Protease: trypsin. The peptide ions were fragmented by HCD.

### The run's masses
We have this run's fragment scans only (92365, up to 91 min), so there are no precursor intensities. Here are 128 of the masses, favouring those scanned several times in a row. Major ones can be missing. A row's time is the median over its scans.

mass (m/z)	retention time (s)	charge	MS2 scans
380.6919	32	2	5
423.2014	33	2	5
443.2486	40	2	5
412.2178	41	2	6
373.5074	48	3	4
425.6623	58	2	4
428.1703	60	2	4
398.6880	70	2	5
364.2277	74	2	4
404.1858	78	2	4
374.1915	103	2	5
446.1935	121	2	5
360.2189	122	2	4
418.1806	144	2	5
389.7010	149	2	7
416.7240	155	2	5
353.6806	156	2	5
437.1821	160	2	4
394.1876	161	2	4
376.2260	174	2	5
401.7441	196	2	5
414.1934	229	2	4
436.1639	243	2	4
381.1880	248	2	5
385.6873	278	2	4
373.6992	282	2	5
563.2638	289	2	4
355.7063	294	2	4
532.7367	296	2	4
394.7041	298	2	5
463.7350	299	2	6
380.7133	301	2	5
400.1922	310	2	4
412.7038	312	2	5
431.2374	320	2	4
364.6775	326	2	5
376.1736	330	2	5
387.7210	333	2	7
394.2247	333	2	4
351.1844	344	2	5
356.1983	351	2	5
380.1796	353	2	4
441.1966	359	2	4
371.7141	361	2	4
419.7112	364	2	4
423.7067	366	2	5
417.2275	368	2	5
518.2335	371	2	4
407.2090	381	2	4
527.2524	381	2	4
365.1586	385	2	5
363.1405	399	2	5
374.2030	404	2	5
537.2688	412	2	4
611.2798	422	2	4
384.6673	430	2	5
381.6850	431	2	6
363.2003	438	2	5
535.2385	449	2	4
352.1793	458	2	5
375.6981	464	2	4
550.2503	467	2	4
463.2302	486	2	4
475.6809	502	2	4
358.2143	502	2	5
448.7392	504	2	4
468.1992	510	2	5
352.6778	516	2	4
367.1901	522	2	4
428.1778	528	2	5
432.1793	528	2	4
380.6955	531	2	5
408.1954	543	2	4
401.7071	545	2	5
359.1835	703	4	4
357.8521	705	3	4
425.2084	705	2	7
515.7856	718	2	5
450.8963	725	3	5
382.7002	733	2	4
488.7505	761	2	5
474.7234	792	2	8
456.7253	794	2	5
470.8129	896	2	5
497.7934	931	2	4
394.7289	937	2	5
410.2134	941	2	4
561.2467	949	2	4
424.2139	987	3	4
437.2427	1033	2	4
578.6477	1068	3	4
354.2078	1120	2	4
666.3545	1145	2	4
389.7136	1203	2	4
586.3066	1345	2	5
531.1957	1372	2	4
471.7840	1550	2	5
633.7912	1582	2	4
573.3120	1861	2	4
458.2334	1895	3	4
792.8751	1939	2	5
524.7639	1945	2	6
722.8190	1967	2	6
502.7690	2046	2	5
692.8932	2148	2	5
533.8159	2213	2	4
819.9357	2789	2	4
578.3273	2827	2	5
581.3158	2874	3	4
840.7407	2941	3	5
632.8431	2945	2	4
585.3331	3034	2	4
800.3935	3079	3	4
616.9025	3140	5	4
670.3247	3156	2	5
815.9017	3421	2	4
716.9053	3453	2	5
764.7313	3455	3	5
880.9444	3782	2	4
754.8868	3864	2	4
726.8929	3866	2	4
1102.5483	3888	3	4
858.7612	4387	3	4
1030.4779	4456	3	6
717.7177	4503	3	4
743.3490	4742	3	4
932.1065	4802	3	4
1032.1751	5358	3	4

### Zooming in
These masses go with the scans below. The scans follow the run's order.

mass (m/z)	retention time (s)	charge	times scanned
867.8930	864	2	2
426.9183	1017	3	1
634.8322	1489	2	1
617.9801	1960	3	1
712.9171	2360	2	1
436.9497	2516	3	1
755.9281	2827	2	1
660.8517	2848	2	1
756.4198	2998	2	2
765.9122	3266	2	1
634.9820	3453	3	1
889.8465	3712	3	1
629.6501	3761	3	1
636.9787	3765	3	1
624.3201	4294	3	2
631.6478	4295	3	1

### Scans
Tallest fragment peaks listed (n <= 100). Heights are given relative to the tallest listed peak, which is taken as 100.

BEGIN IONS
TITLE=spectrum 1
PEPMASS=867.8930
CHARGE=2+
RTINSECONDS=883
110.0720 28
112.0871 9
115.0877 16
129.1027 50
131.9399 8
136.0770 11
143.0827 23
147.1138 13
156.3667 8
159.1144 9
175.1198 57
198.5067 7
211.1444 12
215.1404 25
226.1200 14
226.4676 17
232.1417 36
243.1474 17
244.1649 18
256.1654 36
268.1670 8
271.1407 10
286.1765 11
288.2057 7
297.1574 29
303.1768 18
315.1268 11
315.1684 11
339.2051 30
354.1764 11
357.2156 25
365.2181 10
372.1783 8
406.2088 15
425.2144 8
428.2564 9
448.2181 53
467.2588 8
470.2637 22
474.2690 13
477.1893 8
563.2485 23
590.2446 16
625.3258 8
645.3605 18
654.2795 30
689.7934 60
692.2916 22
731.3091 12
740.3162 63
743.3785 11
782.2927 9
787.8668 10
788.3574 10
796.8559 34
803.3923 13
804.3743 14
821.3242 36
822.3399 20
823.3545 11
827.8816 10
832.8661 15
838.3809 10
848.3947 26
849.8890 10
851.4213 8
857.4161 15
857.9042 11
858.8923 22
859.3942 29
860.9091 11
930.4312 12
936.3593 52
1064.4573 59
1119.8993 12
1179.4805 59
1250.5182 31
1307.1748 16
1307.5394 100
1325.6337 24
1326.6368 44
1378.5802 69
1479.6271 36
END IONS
Fragment ions: y1 +R 175.1198, y2 +G 232.1417, y4 +SE 448.2181, y5 +D 563.2485, y6 +E 692.2916, y7 +E 821.3242, y8 +D 936.3593, y9 +K 1064.4573, y10 +D 1179.4805, y10^2 590.2446, y11 +A 1250.5182, y12 +G 1307.5394, y12^2 654.2795, y13 +A 1378.5802, y13^2 689.7934, y14 +T 1479.6271, y14^2 740.3162, y15^2 +L 796.8559, b2 +AA 143.0827, b3 +L 256.1654, b4 +T 357.2156, b5 +A 428.2564, y14-H2O^2 731.3091, b4-H2O 339.2051, b6-H2O 467.2588, a2 115.0877, parent-H2O^2 858.8923, parent-NH3^2 859.3942, internal LT 215.1404, internal ALT-H2O 268.1670, internal ALT 286.1765, internal ADK 315.1684, R-NH3 immonium 112.0871
Call: AALTAGADKDEEDSEGR
Conf.: 99%
Competing matches: none in contention

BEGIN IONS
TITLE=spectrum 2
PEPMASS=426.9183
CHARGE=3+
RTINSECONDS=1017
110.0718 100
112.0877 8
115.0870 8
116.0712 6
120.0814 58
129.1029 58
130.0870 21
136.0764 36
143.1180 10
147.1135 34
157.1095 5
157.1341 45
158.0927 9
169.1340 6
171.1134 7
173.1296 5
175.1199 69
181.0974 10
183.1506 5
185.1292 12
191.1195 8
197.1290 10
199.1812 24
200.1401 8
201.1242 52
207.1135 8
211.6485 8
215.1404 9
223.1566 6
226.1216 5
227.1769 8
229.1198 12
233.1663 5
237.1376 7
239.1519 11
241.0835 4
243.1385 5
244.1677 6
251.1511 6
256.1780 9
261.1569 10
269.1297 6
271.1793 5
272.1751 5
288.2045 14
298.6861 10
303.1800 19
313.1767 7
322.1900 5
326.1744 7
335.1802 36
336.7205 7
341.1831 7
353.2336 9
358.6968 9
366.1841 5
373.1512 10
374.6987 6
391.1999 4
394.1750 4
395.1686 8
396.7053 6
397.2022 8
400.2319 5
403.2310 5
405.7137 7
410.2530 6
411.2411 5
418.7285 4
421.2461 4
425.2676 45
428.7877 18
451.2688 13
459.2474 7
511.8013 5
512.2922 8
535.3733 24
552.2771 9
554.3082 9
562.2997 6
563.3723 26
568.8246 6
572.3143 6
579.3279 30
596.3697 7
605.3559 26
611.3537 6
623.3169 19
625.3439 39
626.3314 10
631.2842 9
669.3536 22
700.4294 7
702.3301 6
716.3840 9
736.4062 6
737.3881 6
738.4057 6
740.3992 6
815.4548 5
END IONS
Fragment ions: y1 +R 175.1199, y2 +I 288.2045, y3 +Y 451.2688, y4 +Q 579.3279, y5 +H 716.3840, y5^2 358.6968, y8^2 +PPL 512.2922, b2 +VR 256.1780, b3 +P 353.2336, b5 +PL 563.3723, b6 +H 700.4294, y1-H2O 157.1095, y1-NH3 158.0927, y2-NH3 271.1793, y4-NH3 562.2997, b2-NH3 239.1519, b2-NH3^2 120.0814, a5 535.3733, parent-NH3^3 421.2461, H immonium 110.0718, R-NH3 immonium 112.0877, Y immonium 136.0764
Call: VRPPLHQYIR
Conf.: 99%
Competing matches: none in contention

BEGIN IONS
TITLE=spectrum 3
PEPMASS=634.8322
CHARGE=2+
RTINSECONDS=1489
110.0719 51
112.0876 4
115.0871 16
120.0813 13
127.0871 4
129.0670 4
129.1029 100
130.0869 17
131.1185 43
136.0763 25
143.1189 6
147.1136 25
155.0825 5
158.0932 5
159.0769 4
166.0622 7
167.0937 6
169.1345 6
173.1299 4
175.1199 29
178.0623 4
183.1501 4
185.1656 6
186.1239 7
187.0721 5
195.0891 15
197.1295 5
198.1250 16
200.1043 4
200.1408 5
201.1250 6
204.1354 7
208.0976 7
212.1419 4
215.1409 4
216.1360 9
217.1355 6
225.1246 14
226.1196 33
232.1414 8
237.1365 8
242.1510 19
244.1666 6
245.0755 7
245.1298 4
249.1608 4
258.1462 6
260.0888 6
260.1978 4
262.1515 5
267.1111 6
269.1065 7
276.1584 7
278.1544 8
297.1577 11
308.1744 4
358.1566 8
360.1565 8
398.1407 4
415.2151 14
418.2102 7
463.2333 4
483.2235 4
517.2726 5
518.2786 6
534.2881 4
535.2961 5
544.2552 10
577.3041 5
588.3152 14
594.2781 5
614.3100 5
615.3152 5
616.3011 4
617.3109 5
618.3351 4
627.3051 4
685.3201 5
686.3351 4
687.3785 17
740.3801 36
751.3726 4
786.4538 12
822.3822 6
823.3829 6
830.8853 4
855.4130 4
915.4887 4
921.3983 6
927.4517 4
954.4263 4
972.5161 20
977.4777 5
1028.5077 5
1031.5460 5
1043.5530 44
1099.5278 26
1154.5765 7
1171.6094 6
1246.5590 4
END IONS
Fragment ions: y1 +R 175.1199, y2 +G 232.1414, y4 +GE 418.2102, y5 +V 517.2726, y6 +A 588.3152, y7 +V 687.3785, y8 +V 786.4538, y9 +E 915.4887, y10 +G 972.5161, y11 +A 1043.5530, y12 +Q 1171.6094, b2 +PQ 226.1196, b3 +A 297.1577, b5 +GE 483.2235, y1-NH3 158.0932, y12-NH3 1154.5765, y12-H2O^2 577.3041, a2 198.1250, R-NH3 immonium 112.0876
Call: PQAGEVVAVGEGR
Conf.: 99%
Competing matches: none in contention

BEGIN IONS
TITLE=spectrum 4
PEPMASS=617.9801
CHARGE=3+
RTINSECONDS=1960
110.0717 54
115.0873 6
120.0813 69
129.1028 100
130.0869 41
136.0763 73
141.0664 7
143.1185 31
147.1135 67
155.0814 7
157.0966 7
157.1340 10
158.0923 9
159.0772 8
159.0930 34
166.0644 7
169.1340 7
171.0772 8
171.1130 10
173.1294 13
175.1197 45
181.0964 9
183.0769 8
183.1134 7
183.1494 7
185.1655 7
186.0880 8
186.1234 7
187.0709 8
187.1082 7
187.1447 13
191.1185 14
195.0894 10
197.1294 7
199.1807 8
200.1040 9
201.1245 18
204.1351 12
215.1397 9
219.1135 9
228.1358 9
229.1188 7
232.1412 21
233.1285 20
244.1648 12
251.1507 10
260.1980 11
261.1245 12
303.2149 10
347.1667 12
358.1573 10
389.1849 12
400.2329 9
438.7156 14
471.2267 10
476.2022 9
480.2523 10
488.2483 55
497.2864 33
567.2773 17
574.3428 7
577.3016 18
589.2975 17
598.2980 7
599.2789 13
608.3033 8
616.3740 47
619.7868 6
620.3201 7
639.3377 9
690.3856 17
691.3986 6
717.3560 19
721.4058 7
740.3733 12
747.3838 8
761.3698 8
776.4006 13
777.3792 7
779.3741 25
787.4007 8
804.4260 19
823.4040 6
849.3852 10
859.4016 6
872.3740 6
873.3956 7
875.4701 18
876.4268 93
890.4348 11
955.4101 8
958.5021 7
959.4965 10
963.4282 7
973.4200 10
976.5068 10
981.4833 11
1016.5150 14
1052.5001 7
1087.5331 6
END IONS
Fragment ions: y4 488.2483, y6 +YQ 779.3741, y7 +P 876.4268, y7^2 438.7156, y13^2 776.4006, b2 +KG 186.1234, b5 +DLY 577.3016, b6 +L 690.3856, b7 +N 804.4260, b8 +A 875.4701, b9 +T 976.5068, y4-NH3 471.2267, y5-H2O 598.2980, y5-NH3 599.2789, y6-H2O 761.3698, y7-NH3 859.4016, b7-NH3 787.4007, b9-H2O 958.5021, b9-NH3 959.4965, b9-NH3^2 480.2523, internal PYQ 389.1849, Y immonium 136.0763
Call: KGDLYLNATPYQPSRE
Conf.: 99%
Competing matches: none in contention

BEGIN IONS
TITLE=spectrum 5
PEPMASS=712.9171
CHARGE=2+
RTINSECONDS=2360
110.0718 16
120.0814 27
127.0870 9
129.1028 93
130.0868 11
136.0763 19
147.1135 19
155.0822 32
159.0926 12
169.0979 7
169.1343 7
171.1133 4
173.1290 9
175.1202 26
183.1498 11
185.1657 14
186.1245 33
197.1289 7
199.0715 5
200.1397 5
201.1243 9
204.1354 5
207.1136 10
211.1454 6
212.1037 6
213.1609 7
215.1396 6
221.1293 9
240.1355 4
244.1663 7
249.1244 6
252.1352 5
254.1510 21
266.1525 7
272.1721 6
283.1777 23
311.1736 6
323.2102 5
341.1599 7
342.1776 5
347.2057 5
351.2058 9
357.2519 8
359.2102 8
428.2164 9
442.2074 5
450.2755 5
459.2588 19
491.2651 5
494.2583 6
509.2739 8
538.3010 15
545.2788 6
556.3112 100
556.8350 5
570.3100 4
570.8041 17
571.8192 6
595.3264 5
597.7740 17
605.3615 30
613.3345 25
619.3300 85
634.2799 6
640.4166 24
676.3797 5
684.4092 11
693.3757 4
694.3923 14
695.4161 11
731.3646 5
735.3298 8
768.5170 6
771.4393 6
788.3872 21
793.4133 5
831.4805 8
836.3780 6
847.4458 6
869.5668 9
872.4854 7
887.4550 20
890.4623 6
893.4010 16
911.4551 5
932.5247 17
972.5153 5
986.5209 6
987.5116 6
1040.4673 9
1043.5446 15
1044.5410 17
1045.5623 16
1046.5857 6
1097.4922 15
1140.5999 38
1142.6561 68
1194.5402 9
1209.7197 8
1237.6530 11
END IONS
Fragment ions: y1 +R 175.1202, y2 +P 272.1721, y6 684.4092, y7 +F 831.4805, y8 +T 932.5247, y10 +PI 1142.6561, b2 +PG 155.0822, b3 +K 283.1777, b3-NH3 266.1525, a2 127.0870, F immonium 120.0814
Call: PGKPITFAEIVPR
Conf.: 99%
Competing matches: none in contention

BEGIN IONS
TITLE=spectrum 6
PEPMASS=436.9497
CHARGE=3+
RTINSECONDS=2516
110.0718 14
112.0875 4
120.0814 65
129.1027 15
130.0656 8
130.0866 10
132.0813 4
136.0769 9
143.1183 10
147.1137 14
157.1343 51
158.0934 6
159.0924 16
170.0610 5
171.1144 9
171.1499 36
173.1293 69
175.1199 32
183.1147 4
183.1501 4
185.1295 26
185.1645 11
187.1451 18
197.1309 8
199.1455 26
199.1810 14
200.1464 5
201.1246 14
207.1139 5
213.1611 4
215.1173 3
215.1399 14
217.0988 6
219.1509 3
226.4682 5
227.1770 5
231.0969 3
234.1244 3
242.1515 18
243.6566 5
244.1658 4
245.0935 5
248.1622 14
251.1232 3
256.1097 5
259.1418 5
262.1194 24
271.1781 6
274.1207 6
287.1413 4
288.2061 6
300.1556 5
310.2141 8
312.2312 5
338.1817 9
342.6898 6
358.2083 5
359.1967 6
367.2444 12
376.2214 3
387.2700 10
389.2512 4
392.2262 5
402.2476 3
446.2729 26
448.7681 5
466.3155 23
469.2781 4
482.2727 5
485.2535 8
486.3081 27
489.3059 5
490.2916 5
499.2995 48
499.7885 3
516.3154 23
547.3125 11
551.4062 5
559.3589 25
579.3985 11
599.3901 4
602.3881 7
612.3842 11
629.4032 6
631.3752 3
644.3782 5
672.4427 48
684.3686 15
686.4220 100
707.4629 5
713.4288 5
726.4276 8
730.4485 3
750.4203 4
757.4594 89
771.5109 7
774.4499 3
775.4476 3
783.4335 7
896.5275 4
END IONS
Fragment ions: y1 +K 147.1137, y2 +T 248.1622, y3 +Q 376.2214, y4 +I 489.3059, y5 +L 602.3881, y6 +Q 730.4485, b3 +RPL 367.2444, b4 +V 466.3155, b5 +L 579.3985, b6 +Q 707.4629, y1-H2O 129.1027, y1-NH3 130.0866, y3-H2O 358.2083, y3-NH3 359.1967, y6-NH3 713.4288, b3-H2O^2 175.1199, a5 551.4062, R-NH3 immonium 112.0875
Call: RPLVLQLIQTK
Conf.: 45%
Competing matches: RPLVLQLLQTK (prob. 45%)
Probably mixed in: FNIPNLR, charge 2, m/z 437.25; its peaks: b2 262.1194, y2 288.2061, y3 402.2476, y4 499.2995, y5 612.3842, y6 726.4276

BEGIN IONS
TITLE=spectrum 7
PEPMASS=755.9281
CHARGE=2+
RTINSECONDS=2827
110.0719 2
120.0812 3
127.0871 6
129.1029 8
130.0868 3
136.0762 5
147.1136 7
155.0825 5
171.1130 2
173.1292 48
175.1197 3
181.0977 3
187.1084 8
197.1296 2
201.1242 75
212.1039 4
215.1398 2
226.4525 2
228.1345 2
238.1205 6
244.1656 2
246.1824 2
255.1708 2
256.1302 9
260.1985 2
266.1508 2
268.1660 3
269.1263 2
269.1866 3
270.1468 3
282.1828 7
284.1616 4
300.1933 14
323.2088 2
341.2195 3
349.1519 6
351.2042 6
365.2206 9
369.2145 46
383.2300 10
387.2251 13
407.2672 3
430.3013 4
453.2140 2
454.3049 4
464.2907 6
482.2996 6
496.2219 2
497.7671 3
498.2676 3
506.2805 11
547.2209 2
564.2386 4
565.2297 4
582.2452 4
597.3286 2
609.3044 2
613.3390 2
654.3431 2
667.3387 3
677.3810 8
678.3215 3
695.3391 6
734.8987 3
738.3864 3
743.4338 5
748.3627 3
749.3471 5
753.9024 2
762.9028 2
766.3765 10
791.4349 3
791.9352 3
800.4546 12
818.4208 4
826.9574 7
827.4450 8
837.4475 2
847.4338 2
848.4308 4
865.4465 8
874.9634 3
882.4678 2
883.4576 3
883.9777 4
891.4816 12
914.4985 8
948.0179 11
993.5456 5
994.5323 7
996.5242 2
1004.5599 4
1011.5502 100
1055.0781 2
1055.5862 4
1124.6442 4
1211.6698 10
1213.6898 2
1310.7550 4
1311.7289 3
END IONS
Fragment ions: y1 +K 147.1136, y2 +V 246.1824, y4 +LA 430.3013, y7 +PSE 743.4338, y8 +G 800.4546, y9 +N 914.4985, y10 +P 1011.5502, y10^2 506.2805, y11 +I 1124.6442, y12 +S 1211.6698, b2 +TV 201.1242, b3 +V 300.1933, b4 +S 387.2251, y1-H2O 129.1029, y1-NH3 130.0868, y10-H2O 993.5456, y10-NH3 994.5323, y10-NH3^2 497.7671, y12-H2O^2 597.3286, b3-H2O 282.1828, b4-H2O 369.2145, b5-H2O 482.2996, a2 173.1292, internal GP-CO 127.0871, internal GP 155.0825, internal AV 171.1130, internal VS 187.1084, internal PN 212.1039, internal PNG 269.1263, internal PNGPS 453.2140, y10-NH3^2 isotope 498.2676
Call: TVVSIPNGPSELAVK
Conf.: 99%
Competing matches: none in contention

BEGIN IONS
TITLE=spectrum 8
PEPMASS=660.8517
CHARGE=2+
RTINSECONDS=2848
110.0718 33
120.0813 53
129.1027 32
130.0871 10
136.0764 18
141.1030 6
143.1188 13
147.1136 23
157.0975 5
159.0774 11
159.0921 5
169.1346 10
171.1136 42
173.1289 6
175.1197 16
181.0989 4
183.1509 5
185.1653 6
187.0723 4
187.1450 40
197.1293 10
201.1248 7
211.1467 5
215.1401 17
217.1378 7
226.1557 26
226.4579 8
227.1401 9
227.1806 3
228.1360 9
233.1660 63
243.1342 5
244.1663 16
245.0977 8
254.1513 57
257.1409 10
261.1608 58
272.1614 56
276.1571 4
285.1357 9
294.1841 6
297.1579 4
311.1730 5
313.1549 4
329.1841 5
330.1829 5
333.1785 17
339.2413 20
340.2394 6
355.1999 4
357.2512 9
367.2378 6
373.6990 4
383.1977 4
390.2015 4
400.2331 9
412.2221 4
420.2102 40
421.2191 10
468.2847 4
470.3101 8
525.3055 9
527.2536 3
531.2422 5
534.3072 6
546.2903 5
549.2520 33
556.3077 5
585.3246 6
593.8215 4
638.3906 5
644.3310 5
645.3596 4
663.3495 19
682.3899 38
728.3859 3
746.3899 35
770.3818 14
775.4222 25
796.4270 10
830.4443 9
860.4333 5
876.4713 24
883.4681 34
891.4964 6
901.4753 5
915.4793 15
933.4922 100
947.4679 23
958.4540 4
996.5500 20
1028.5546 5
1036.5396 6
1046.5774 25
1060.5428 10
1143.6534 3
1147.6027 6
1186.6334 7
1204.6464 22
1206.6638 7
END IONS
Fragment ions: y1 +R 175.1197, y4 +LVM[Oxidation] 534.3072, y6 +PD 746.3899, y6^2 373.6990, y7 +N 860.4333, y8 +S 947.4679, y9 +I 1060.5428, b2 +LF 261.1608, y4-CH4SO 470.3101, y6-CH4SO 682.3899, y6-H2O 728.3859, y9-CH4SO 996.5500, b7-NH3 770.3818, b8-NH3 883.4681, a2 233.1660, internal ISNP 412.2221, F immonium 120.0813
Call: LFISNPDLVM[Oxidation]R
Conf.: 99%
Competing matches: none in contention

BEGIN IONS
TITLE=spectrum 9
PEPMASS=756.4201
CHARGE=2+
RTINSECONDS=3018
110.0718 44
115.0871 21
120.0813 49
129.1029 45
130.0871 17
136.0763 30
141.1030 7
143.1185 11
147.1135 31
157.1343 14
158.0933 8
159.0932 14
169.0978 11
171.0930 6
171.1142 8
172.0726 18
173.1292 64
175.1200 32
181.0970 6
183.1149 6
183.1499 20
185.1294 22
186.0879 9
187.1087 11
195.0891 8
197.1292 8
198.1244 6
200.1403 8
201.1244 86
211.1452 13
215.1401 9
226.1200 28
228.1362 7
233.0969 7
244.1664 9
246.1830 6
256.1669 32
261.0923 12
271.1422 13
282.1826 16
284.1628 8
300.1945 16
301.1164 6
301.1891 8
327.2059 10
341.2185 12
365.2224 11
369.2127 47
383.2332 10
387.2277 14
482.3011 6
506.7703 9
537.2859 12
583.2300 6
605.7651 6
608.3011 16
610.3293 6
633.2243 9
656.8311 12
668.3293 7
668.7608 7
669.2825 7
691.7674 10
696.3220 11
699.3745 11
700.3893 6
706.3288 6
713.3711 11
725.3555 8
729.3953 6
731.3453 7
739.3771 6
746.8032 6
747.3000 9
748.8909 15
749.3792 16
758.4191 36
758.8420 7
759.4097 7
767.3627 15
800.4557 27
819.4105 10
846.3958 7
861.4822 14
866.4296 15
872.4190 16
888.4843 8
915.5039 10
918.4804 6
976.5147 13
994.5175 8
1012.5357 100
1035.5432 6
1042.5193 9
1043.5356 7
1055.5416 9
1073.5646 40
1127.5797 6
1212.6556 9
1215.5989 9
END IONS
Relative to scan 7, this peptide measures about 0.98 Da heavier. Recurring here: that scan's b2, b3, b4, y1, y2 and y8. Moved by the same mass, divided by the ion's charge: that scan's y10 to 1012.5357, y10^2 to 506.7703, y12 to 1212.6556.
Fragment ions: y1 +K 147.1135, y2 +V 246.1830, y8 800.4557, y10 +PN[Deamidated] 1012.5357, y10^2 506.7703, y12 +SI 1212.6556, b2 +TV 201.1244, b3 +V 300.1945, b4 +S 387.2277, y1-H2O 129.1029, y1-NH3 130.0871, y10-H2O 994.5175, b2-H2O 183.1149, b3-H2O 282.1826, b4-H2O 369.2127, b5-H2O 482.3011, a2 173.1292
Call: TVVSIPN[Deamidated]GPSELAVK
Conf.: 98%
Competing matches: none in contention

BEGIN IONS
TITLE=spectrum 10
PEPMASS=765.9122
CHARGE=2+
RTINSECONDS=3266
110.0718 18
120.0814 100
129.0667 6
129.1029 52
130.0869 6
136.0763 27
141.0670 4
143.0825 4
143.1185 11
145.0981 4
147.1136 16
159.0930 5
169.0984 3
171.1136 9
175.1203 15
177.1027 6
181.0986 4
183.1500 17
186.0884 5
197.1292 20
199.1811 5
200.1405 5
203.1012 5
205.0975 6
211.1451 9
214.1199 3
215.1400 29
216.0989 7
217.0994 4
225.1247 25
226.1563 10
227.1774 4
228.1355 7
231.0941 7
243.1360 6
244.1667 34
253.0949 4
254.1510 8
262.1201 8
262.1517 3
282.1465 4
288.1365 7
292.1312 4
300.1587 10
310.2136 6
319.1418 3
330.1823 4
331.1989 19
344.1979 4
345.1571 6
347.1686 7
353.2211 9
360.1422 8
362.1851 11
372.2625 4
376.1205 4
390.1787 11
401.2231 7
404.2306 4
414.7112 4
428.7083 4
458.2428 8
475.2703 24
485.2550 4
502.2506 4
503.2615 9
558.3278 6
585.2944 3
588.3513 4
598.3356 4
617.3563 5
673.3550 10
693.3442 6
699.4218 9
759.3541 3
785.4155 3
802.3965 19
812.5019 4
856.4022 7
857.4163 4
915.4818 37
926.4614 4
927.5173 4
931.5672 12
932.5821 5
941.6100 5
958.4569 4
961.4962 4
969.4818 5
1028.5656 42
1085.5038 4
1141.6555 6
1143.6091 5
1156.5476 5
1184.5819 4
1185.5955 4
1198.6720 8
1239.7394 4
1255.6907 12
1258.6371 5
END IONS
Fragment ions: y1 +K 147.1136, y2 +P 244.1667, y3 +S 331.1989, y5 +QV 558.3278, y6 +D 673.3550, y7 +E 802.3965, y8 +L 915.4818, y8^2 458.2428, y9 +I 1028.5656, y10 +I 1141.6555, y11 +G 1198.6720, y12 +G 1255.6907, b2 +AG 129.0667, b5 +FGG 390.1787, b6 +I 503.2615, y1-H2O 129.1029, y1-NH3 130.0869, y2-H2O 226.1563, b6-H2O 485.2550, b7-H2O 598.3356, a5 362.1851, a6 475.2703, internal GGI 228.1355, internal GFG 262.1201, internal GFGG 319.1418, F immonium 120.0814
Call: AGFGGIILEDQVSPK
Conf.: 99%
Competing matches: none in contention

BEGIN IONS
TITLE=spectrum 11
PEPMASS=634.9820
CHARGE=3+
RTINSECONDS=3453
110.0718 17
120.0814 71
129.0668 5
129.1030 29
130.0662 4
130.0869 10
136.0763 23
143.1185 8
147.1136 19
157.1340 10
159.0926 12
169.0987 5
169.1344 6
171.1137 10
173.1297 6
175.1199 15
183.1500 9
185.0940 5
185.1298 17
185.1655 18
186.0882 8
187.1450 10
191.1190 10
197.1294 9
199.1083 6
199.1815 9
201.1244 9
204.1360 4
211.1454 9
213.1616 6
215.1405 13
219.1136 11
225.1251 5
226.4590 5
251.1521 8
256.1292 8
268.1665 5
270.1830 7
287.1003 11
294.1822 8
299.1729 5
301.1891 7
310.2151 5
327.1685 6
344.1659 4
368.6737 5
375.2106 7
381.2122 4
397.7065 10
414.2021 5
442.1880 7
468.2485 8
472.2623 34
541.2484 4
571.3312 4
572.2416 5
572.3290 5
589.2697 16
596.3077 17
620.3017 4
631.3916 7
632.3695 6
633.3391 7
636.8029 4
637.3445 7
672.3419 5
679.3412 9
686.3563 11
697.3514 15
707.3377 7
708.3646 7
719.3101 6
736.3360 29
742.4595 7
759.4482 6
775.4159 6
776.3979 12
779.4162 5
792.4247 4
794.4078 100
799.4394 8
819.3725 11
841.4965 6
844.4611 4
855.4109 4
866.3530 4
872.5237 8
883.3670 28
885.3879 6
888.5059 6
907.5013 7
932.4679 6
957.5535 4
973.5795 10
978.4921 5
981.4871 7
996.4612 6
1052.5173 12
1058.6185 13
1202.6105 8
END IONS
Fragment ions: y1 +K 147.1136, y2 +F 294.1822, y3 +S 381.2122, y4 +S 468.2485, y6 +GA 596.3077, y7 +T 697.3514, y8 +P 794.4078, y8^2 397.7065, y9 +L 907.5013, b2 +LA 185.1298, b5 +M[Oxidation]QE 589.2697, b6 +F 736.3360, b7 +M[Oxidation] 883.3670, b8 +I 996.4612, y1-H2O 129.1030, y1-NH3 130.0869, y7-H2O 679.3412, y8-H2O 776.3979, b3-CH4SO 268.1665, b5-NH3 572.2416, b6-CH4SO 672.3419, b6-NH3 719.3101, b7-CH4SO 819.3725, b7-NH3 866.3530, a2 157.1340, internal PTG 256.1292, internal PTGA 327.1685, internal PTGAS 414.2021, F immonium 120.0814
Call: LAM[Oxidation]QEFM[Oxidation]ILPTGASSFK
Conf.: 99%
Competing matches: none in contention

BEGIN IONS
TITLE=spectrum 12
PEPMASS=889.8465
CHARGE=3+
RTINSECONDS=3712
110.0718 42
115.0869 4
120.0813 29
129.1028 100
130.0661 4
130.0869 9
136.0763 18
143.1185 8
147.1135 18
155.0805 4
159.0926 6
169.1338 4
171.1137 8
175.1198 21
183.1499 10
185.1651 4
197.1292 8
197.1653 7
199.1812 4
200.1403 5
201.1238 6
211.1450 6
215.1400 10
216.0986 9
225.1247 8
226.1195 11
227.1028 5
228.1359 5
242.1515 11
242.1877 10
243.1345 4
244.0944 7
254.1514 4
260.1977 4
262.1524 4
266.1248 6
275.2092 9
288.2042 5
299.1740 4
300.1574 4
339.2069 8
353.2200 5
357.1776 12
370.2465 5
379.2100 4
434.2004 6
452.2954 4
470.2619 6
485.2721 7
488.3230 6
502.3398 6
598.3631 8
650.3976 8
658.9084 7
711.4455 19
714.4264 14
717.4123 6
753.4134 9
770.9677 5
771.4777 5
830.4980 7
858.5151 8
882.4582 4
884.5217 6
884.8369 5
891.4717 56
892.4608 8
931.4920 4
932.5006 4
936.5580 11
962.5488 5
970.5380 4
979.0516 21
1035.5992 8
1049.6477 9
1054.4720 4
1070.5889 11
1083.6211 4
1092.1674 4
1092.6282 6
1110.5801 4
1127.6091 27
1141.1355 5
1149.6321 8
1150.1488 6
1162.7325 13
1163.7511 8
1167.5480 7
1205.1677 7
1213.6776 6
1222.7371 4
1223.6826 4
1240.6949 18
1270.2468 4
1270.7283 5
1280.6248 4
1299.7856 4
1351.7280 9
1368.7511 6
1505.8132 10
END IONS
Fragment ions: y1 +K 147.1135, y2 +K 275.2092, y4 +NL 502.3398, y7 +NLE 858.5151, y9 +PD 1070.5889, y10 +G 1127.6091, y11 +L 1240.6949, y12 +Q 1368.7511, y13 +H 1505.8132, y13^2 753.4134, y17^2 979.0516, y18^2 +L 1035.5992, y21^2 +QDI 1213.6776, b2 +KL 242.1877, b3 +Q 370.2465, b4 +D 485.2721, b5 +I 598.3631, b6 +L 711.4455, b8 +PQ 936.5580, b9 +I 1049.6477, b10 +I 1162.7325, b11 +H 1299.7856, b11^2 650.3976, b12^2 +Q 714.4264, b13^2 +L 770.9677, b17^2 962.5488, b19^2 +LE 1083.6211, y1-H2O 129.1028, y1-NH3 130.0869, y10-NH3 1110.5801, y11-NH3 1223.6826, y12-NH3 1351.7280, y17-NH3^2 970.5380, y20-NH3^2 1141.1355, y21-NH3^2 1205.1677, b3-NH3 353.2200, internal QLG 299.1740, internal LPQ 339.2069, internal LQD 357.1776, internal IHQ 379.2100, internal LQDI 470.2619, internal PQIIHQ 717.4123, H immonium 110.0718
Call: KLQDILPQIIHQLGPDNLENLKK
Conf.: 99%
Competing matches: none in contention

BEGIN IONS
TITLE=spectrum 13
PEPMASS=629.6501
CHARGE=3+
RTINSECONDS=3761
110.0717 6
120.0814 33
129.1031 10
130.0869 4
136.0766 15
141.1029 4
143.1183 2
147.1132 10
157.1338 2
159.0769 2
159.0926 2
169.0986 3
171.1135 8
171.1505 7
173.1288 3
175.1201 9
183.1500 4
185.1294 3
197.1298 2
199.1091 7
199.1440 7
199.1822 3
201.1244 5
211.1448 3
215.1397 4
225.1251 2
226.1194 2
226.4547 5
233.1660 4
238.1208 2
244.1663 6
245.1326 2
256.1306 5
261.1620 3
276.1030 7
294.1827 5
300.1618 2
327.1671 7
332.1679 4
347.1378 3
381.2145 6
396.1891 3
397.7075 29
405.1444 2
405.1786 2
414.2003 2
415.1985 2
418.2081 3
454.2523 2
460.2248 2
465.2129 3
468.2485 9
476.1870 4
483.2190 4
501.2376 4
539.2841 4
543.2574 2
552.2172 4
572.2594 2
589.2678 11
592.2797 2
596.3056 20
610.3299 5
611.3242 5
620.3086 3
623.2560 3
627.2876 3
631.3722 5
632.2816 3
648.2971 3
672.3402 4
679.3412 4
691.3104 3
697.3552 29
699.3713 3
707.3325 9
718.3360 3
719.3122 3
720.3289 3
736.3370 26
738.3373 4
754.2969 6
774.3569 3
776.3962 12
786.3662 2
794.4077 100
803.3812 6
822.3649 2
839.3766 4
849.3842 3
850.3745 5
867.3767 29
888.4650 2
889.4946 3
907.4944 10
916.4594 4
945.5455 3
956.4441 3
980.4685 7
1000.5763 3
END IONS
Compared with scan 11, the neutral mass is about 16.00 Da lighter. Recurring here: that scan's y2, y3, y4, y6, y7, y8, y8^2 and y9. Moved by the same mass: that scan's b7 to 867.3767, b8 to 980.4685.
Fragment ions: y1 +K 147.1132, y2 +F 294.1827, y3 +S 381.2145, y4 +S 468.2485, y5 +A 539.2841, y6 +G 596.3056, y7 +T 697.3552, y8 +P 794.4077, y8^2 397.7075, y9 +L 907.4944, y9^2 454.2523, b2 +LA 185.1294, b3 +M[Oxidation] 332.1679, b4 +Q 460.2248, b5 +E 589.2678, b6 +F 736.3370, b7 +M 867.3767, b8 +I 980.4685, y1-H2O 129.1031, y1-NH3 130.0869, y7-H2O 679.3412, y8-H2O 776.3962, b6-CH4SO 672.3402, b6-NH3 719.3122, b7-CH4SO 803.3812, b8-CH4SO 916.4594, a2 157.1338, internal TG 159.0769, internal PT-CO 171.1135, internal LP-CO 183.1500, internal PT 199.1091, internal LP 211.1448, internal PTG-H2O 238.1208, internal MI 245.1326, internal PTG 256.1306, internal M[Oxidation]Q 276.1030, internal PTGA 327.1671, internal AM[Oxidation]Q 347.1378, internal M[Oxidation]QE 405.1444, internal QEF 405.1786, internal PTGAS 414.2003, internal AM[Oxidation]QE 476.1870, internal M[Oxidation]QEF 552.2172, F immonium 120.0814
Call: LAM[Oxidation]QEFMILPTGASSFK
Conf.: 99%
Competing matches: none in contention

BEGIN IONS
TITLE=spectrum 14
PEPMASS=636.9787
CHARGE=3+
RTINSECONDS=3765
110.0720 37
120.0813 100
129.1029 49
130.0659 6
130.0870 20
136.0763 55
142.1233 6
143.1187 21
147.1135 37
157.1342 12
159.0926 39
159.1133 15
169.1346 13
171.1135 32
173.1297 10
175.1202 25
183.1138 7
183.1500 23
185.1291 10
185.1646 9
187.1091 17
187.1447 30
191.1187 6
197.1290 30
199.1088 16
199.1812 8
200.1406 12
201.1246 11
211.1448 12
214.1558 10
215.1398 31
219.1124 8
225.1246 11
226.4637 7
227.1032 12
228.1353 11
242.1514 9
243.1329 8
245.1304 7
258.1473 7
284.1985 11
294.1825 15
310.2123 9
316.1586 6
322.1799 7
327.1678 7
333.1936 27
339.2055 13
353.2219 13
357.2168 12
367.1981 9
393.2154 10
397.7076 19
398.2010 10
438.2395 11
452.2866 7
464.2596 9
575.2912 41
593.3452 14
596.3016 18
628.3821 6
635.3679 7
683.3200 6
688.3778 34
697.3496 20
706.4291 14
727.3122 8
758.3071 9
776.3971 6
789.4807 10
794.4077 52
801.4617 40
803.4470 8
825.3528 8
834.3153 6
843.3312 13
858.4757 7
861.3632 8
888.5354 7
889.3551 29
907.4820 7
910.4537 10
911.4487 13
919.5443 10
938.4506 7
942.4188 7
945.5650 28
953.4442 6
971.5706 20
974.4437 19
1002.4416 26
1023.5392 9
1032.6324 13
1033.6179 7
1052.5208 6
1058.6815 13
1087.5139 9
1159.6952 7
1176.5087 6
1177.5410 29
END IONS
Compared with scan 11, the neutral mass is about 5.99 Da heavier. The peaks in common include scan 11's b2, y1, y2, y6, y7, y8, y8^2 and y9. Shifted by that mass: scan 11's b7 to 889.3551, b8 to 1002.4416.
Fragment ions: y1 +K 147.1135, y2 +F 294.1825, y6 596.3016, y7 +T 697.3496, y8 +P 794.4077, y8^2 397.7076, y9 +L 907.4820, b2 +LA 185.1291, b6 758.3071, b7 +M 889.3551, b8 +I 1002.4416, y1-H2O 129.1029, y1-NH3 130.0870, y8-H2O 776.3971, a2 157.1342, a7 861.3632, a8 974.4437, internal PTGA 327.1678, F immonium 120.0813
Call: LAM[Oxidation]QEFMILPTGASSFK, carrying a sodium ion in place of a proton (+21.982 Da) at an undetermined site
Conf.: 60%
Competing matches: LAMQEFM[Oxidation]ILPTGASSFK, carrying a sodium ion in place of a proton (+21.982 Da) at an undetermined site (prob. 30%)

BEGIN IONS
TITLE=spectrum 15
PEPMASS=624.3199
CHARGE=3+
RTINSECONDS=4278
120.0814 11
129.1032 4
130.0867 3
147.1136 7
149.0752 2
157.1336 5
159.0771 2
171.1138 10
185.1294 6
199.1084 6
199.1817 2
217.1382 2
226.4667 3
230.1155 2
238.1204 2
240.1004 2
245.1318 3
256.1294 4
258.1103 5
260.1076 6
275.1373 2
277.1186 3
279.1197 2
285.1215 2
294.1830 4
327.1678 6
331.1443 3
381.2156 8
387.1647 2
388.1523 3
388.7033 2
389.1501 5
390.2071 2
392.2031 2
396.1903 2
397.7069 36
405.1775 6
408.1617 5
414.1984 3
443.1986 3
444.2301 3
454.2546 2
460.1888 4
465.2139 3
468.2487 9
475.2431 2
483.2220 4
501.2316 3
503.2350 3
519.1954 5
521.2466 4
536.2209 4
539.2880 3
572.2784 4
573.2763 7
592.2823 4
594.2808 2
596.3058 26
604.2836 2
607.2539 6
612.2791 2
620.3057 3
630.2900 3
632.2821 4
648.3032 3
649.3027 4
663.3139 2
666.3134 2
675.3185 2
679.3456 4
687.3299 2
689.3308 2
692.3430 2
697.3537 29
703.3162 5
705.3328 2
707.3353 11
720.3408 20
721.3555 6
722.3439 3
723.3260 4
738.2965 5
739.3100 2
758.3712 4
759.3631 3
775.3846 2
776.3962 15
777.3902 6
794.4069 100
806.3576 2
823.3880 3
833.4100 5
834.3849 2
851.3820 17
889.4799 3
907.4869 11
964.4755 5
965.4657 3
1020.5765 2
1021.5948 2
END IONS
Against scan 13, the neutral mass is about 15.99 Da lighter. Recurring here: scan 13's y4, y5, y6, y7, y8, y8^2, y9 and y9^2. Moved by the same mass: that scan's b4 to 444.2301, b5 to 573.2763, b6 to 720.3408, b7 to 851.3820, b8 to 964.4755.
Fragment ions: y1 +K 147.1136, y2 +F 294.1830, y3 +S 381.2156, y4 +S 468.2487, y5 +A 539.2880, y6 +G 596.3058, y7 +T 697.3537, y8 +P 794.4069, y8^2 397.7069, y9 +L 907.4869, y9^2 454.2546, y10 +I 1020.5765, b2 +LA 185.1294, b4 +MQ 444.2301, b5 +E 573.2763, b6 +F 720.3408, b7 +M 851.3820, b8 +I 964.4755, y1-H2O 129.1032, y1-NH3 130.0867, y7-H2O 679.3456, y8-H2O 776.3962, y8-NH3 777.3902, y8-H2O^2 388.7033, y9-H2O 889.4799, b6-NH3 703.3162, a2 157.1336, a6 692.3430, a7 823.3880, internal TG 159.0771, internal PT-CO 171.1138, internal PT 199.1084, internal MI-CO 217.1382, internal TGA 230.1155, internal PTG-H2O 238.1204, internal QE-H2O 240.1004, internal MI 245.1318, internal PTG 256.1294, internal QE 258.1103, internal MQ 260.1076, internal EF 277.1186, internal FM 279.1197, internal PTGA 327.1678, internal AMQ 331.1443, internal MQE 389.1501, internal FMI 392.2031, internal QEF 405.1775, internal EFM 408.1617, internal PTGAS 414.1984, internal AMQE 460.1888, internal PTGASS 501.2316, internal EFMI 521.2466, internal MQEF 536.2209, F immonium 120.0814
Call: LAMQEFMILPTGASSFK
Conf.: 99%
Competing matches: none in contention

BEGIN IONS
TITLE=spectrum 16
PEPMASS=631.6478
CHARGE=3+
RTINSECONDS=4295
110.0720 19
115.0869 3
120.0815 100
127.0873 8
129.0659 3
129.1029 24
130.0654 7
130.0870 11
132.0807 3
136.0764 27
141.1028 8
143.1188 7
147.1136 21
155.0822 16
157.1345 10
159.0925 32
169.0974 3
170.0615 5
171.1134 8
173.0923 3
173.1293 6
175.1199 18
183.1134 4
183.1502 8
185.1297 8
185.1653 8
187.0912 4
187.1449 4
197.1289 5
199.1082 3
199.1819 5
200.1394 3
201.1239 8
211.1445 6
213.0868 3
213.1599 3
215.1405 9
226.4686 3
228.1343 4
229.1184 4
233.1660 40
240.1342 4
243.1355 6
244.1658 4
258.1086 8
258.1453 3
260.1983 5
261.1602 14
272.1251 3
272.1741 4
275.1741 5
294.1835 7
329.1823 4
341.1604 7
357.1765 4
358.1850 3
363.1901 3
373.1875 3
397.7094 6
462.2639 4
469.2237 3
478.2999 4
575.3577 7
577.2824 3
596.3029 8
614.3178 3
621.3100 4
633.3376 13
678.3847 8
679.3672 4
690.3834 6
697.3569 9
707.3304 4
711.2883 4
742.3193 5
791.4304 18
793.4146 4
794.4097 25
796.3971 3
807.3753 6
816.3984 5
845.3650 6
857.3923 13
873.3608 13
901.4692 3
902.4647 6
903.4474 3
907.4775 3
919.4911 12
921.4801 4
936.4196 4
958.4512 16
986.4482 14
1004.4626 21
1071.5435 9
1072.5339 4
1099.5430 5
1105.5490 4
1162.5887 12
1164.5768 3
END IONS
Against scan 15, the neutral mass is about 21.98 Da heavier. Recurring here: scan 15's b2, y1, y2, y6, y7, y8, y8^2 and y9. Shifted by that mass: that scan's b6 to 742.3193, b7 to 873.3608, b8 to 986.4482.
Fragment ions: y1 +K 147.1136, y2 +F 294.1835, y6 596.3029, y7 +T 697.3569, y8 +P 794.4097, y8^2 397.7094, y9 +L 907.4775, b2 +LA 185.1297, b6 742.3193, b7 +M 873.3608, b8 +I 986.4482, b9 +L 1099.5430, y1-H2O 129.1029, y1-NH3 130.0870, a2 157.1345, a8 958.4512, a9 1071.5435, F immonium 120.0815
Call: LAMQEFMILPTGASSFK plus a sodium ion in place of a proton (+21.982 Da), site not determined
Conf.: 90%
Competing matches: none in contention

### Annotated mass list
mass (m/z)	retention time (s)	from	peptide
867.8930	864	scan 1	AALTAGADKDEEDSEGR
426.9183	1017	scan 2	VRPPLHQYIR
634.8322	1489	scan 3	PQAGEVVAVGEGR
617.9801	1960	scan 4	KGDLYLNATPYQPSRE
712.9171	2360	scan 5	PGKPITFAEIVPR
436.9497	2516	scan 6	RPLVLQLIQTK (I or L uncertain)
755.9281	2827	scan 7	TVVSIPNGPSELAVK
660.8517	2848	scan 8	LFISNPDLVM[Oxidation]R
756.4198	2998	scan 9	TVVSIPN[Deamidated]GPSELAVK
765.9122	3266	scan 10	AGFGGIILEDQVSPK
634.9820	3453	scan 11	LAM[Oxidation]QEFM[Oxidation]ILPTGASSFK
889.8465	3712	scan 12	KLQDILPQIIHQLGPDNLENLKK
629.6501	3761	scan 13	LAM[Oxidation]QEFMILPTGASSFK
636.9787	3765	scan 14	LAM[Oxidation]QEFMILPTGASSFK + a sodium ion in place of a proton (+21.982 Da) (site open) (site uncertain)
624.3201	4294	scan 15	LAMQEFMILPTGASSFK
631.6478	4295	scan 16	LAMQEFMILPTGASSFK, carrying a sodium ion in place of a proton (+21.982 Da) at an undetermined site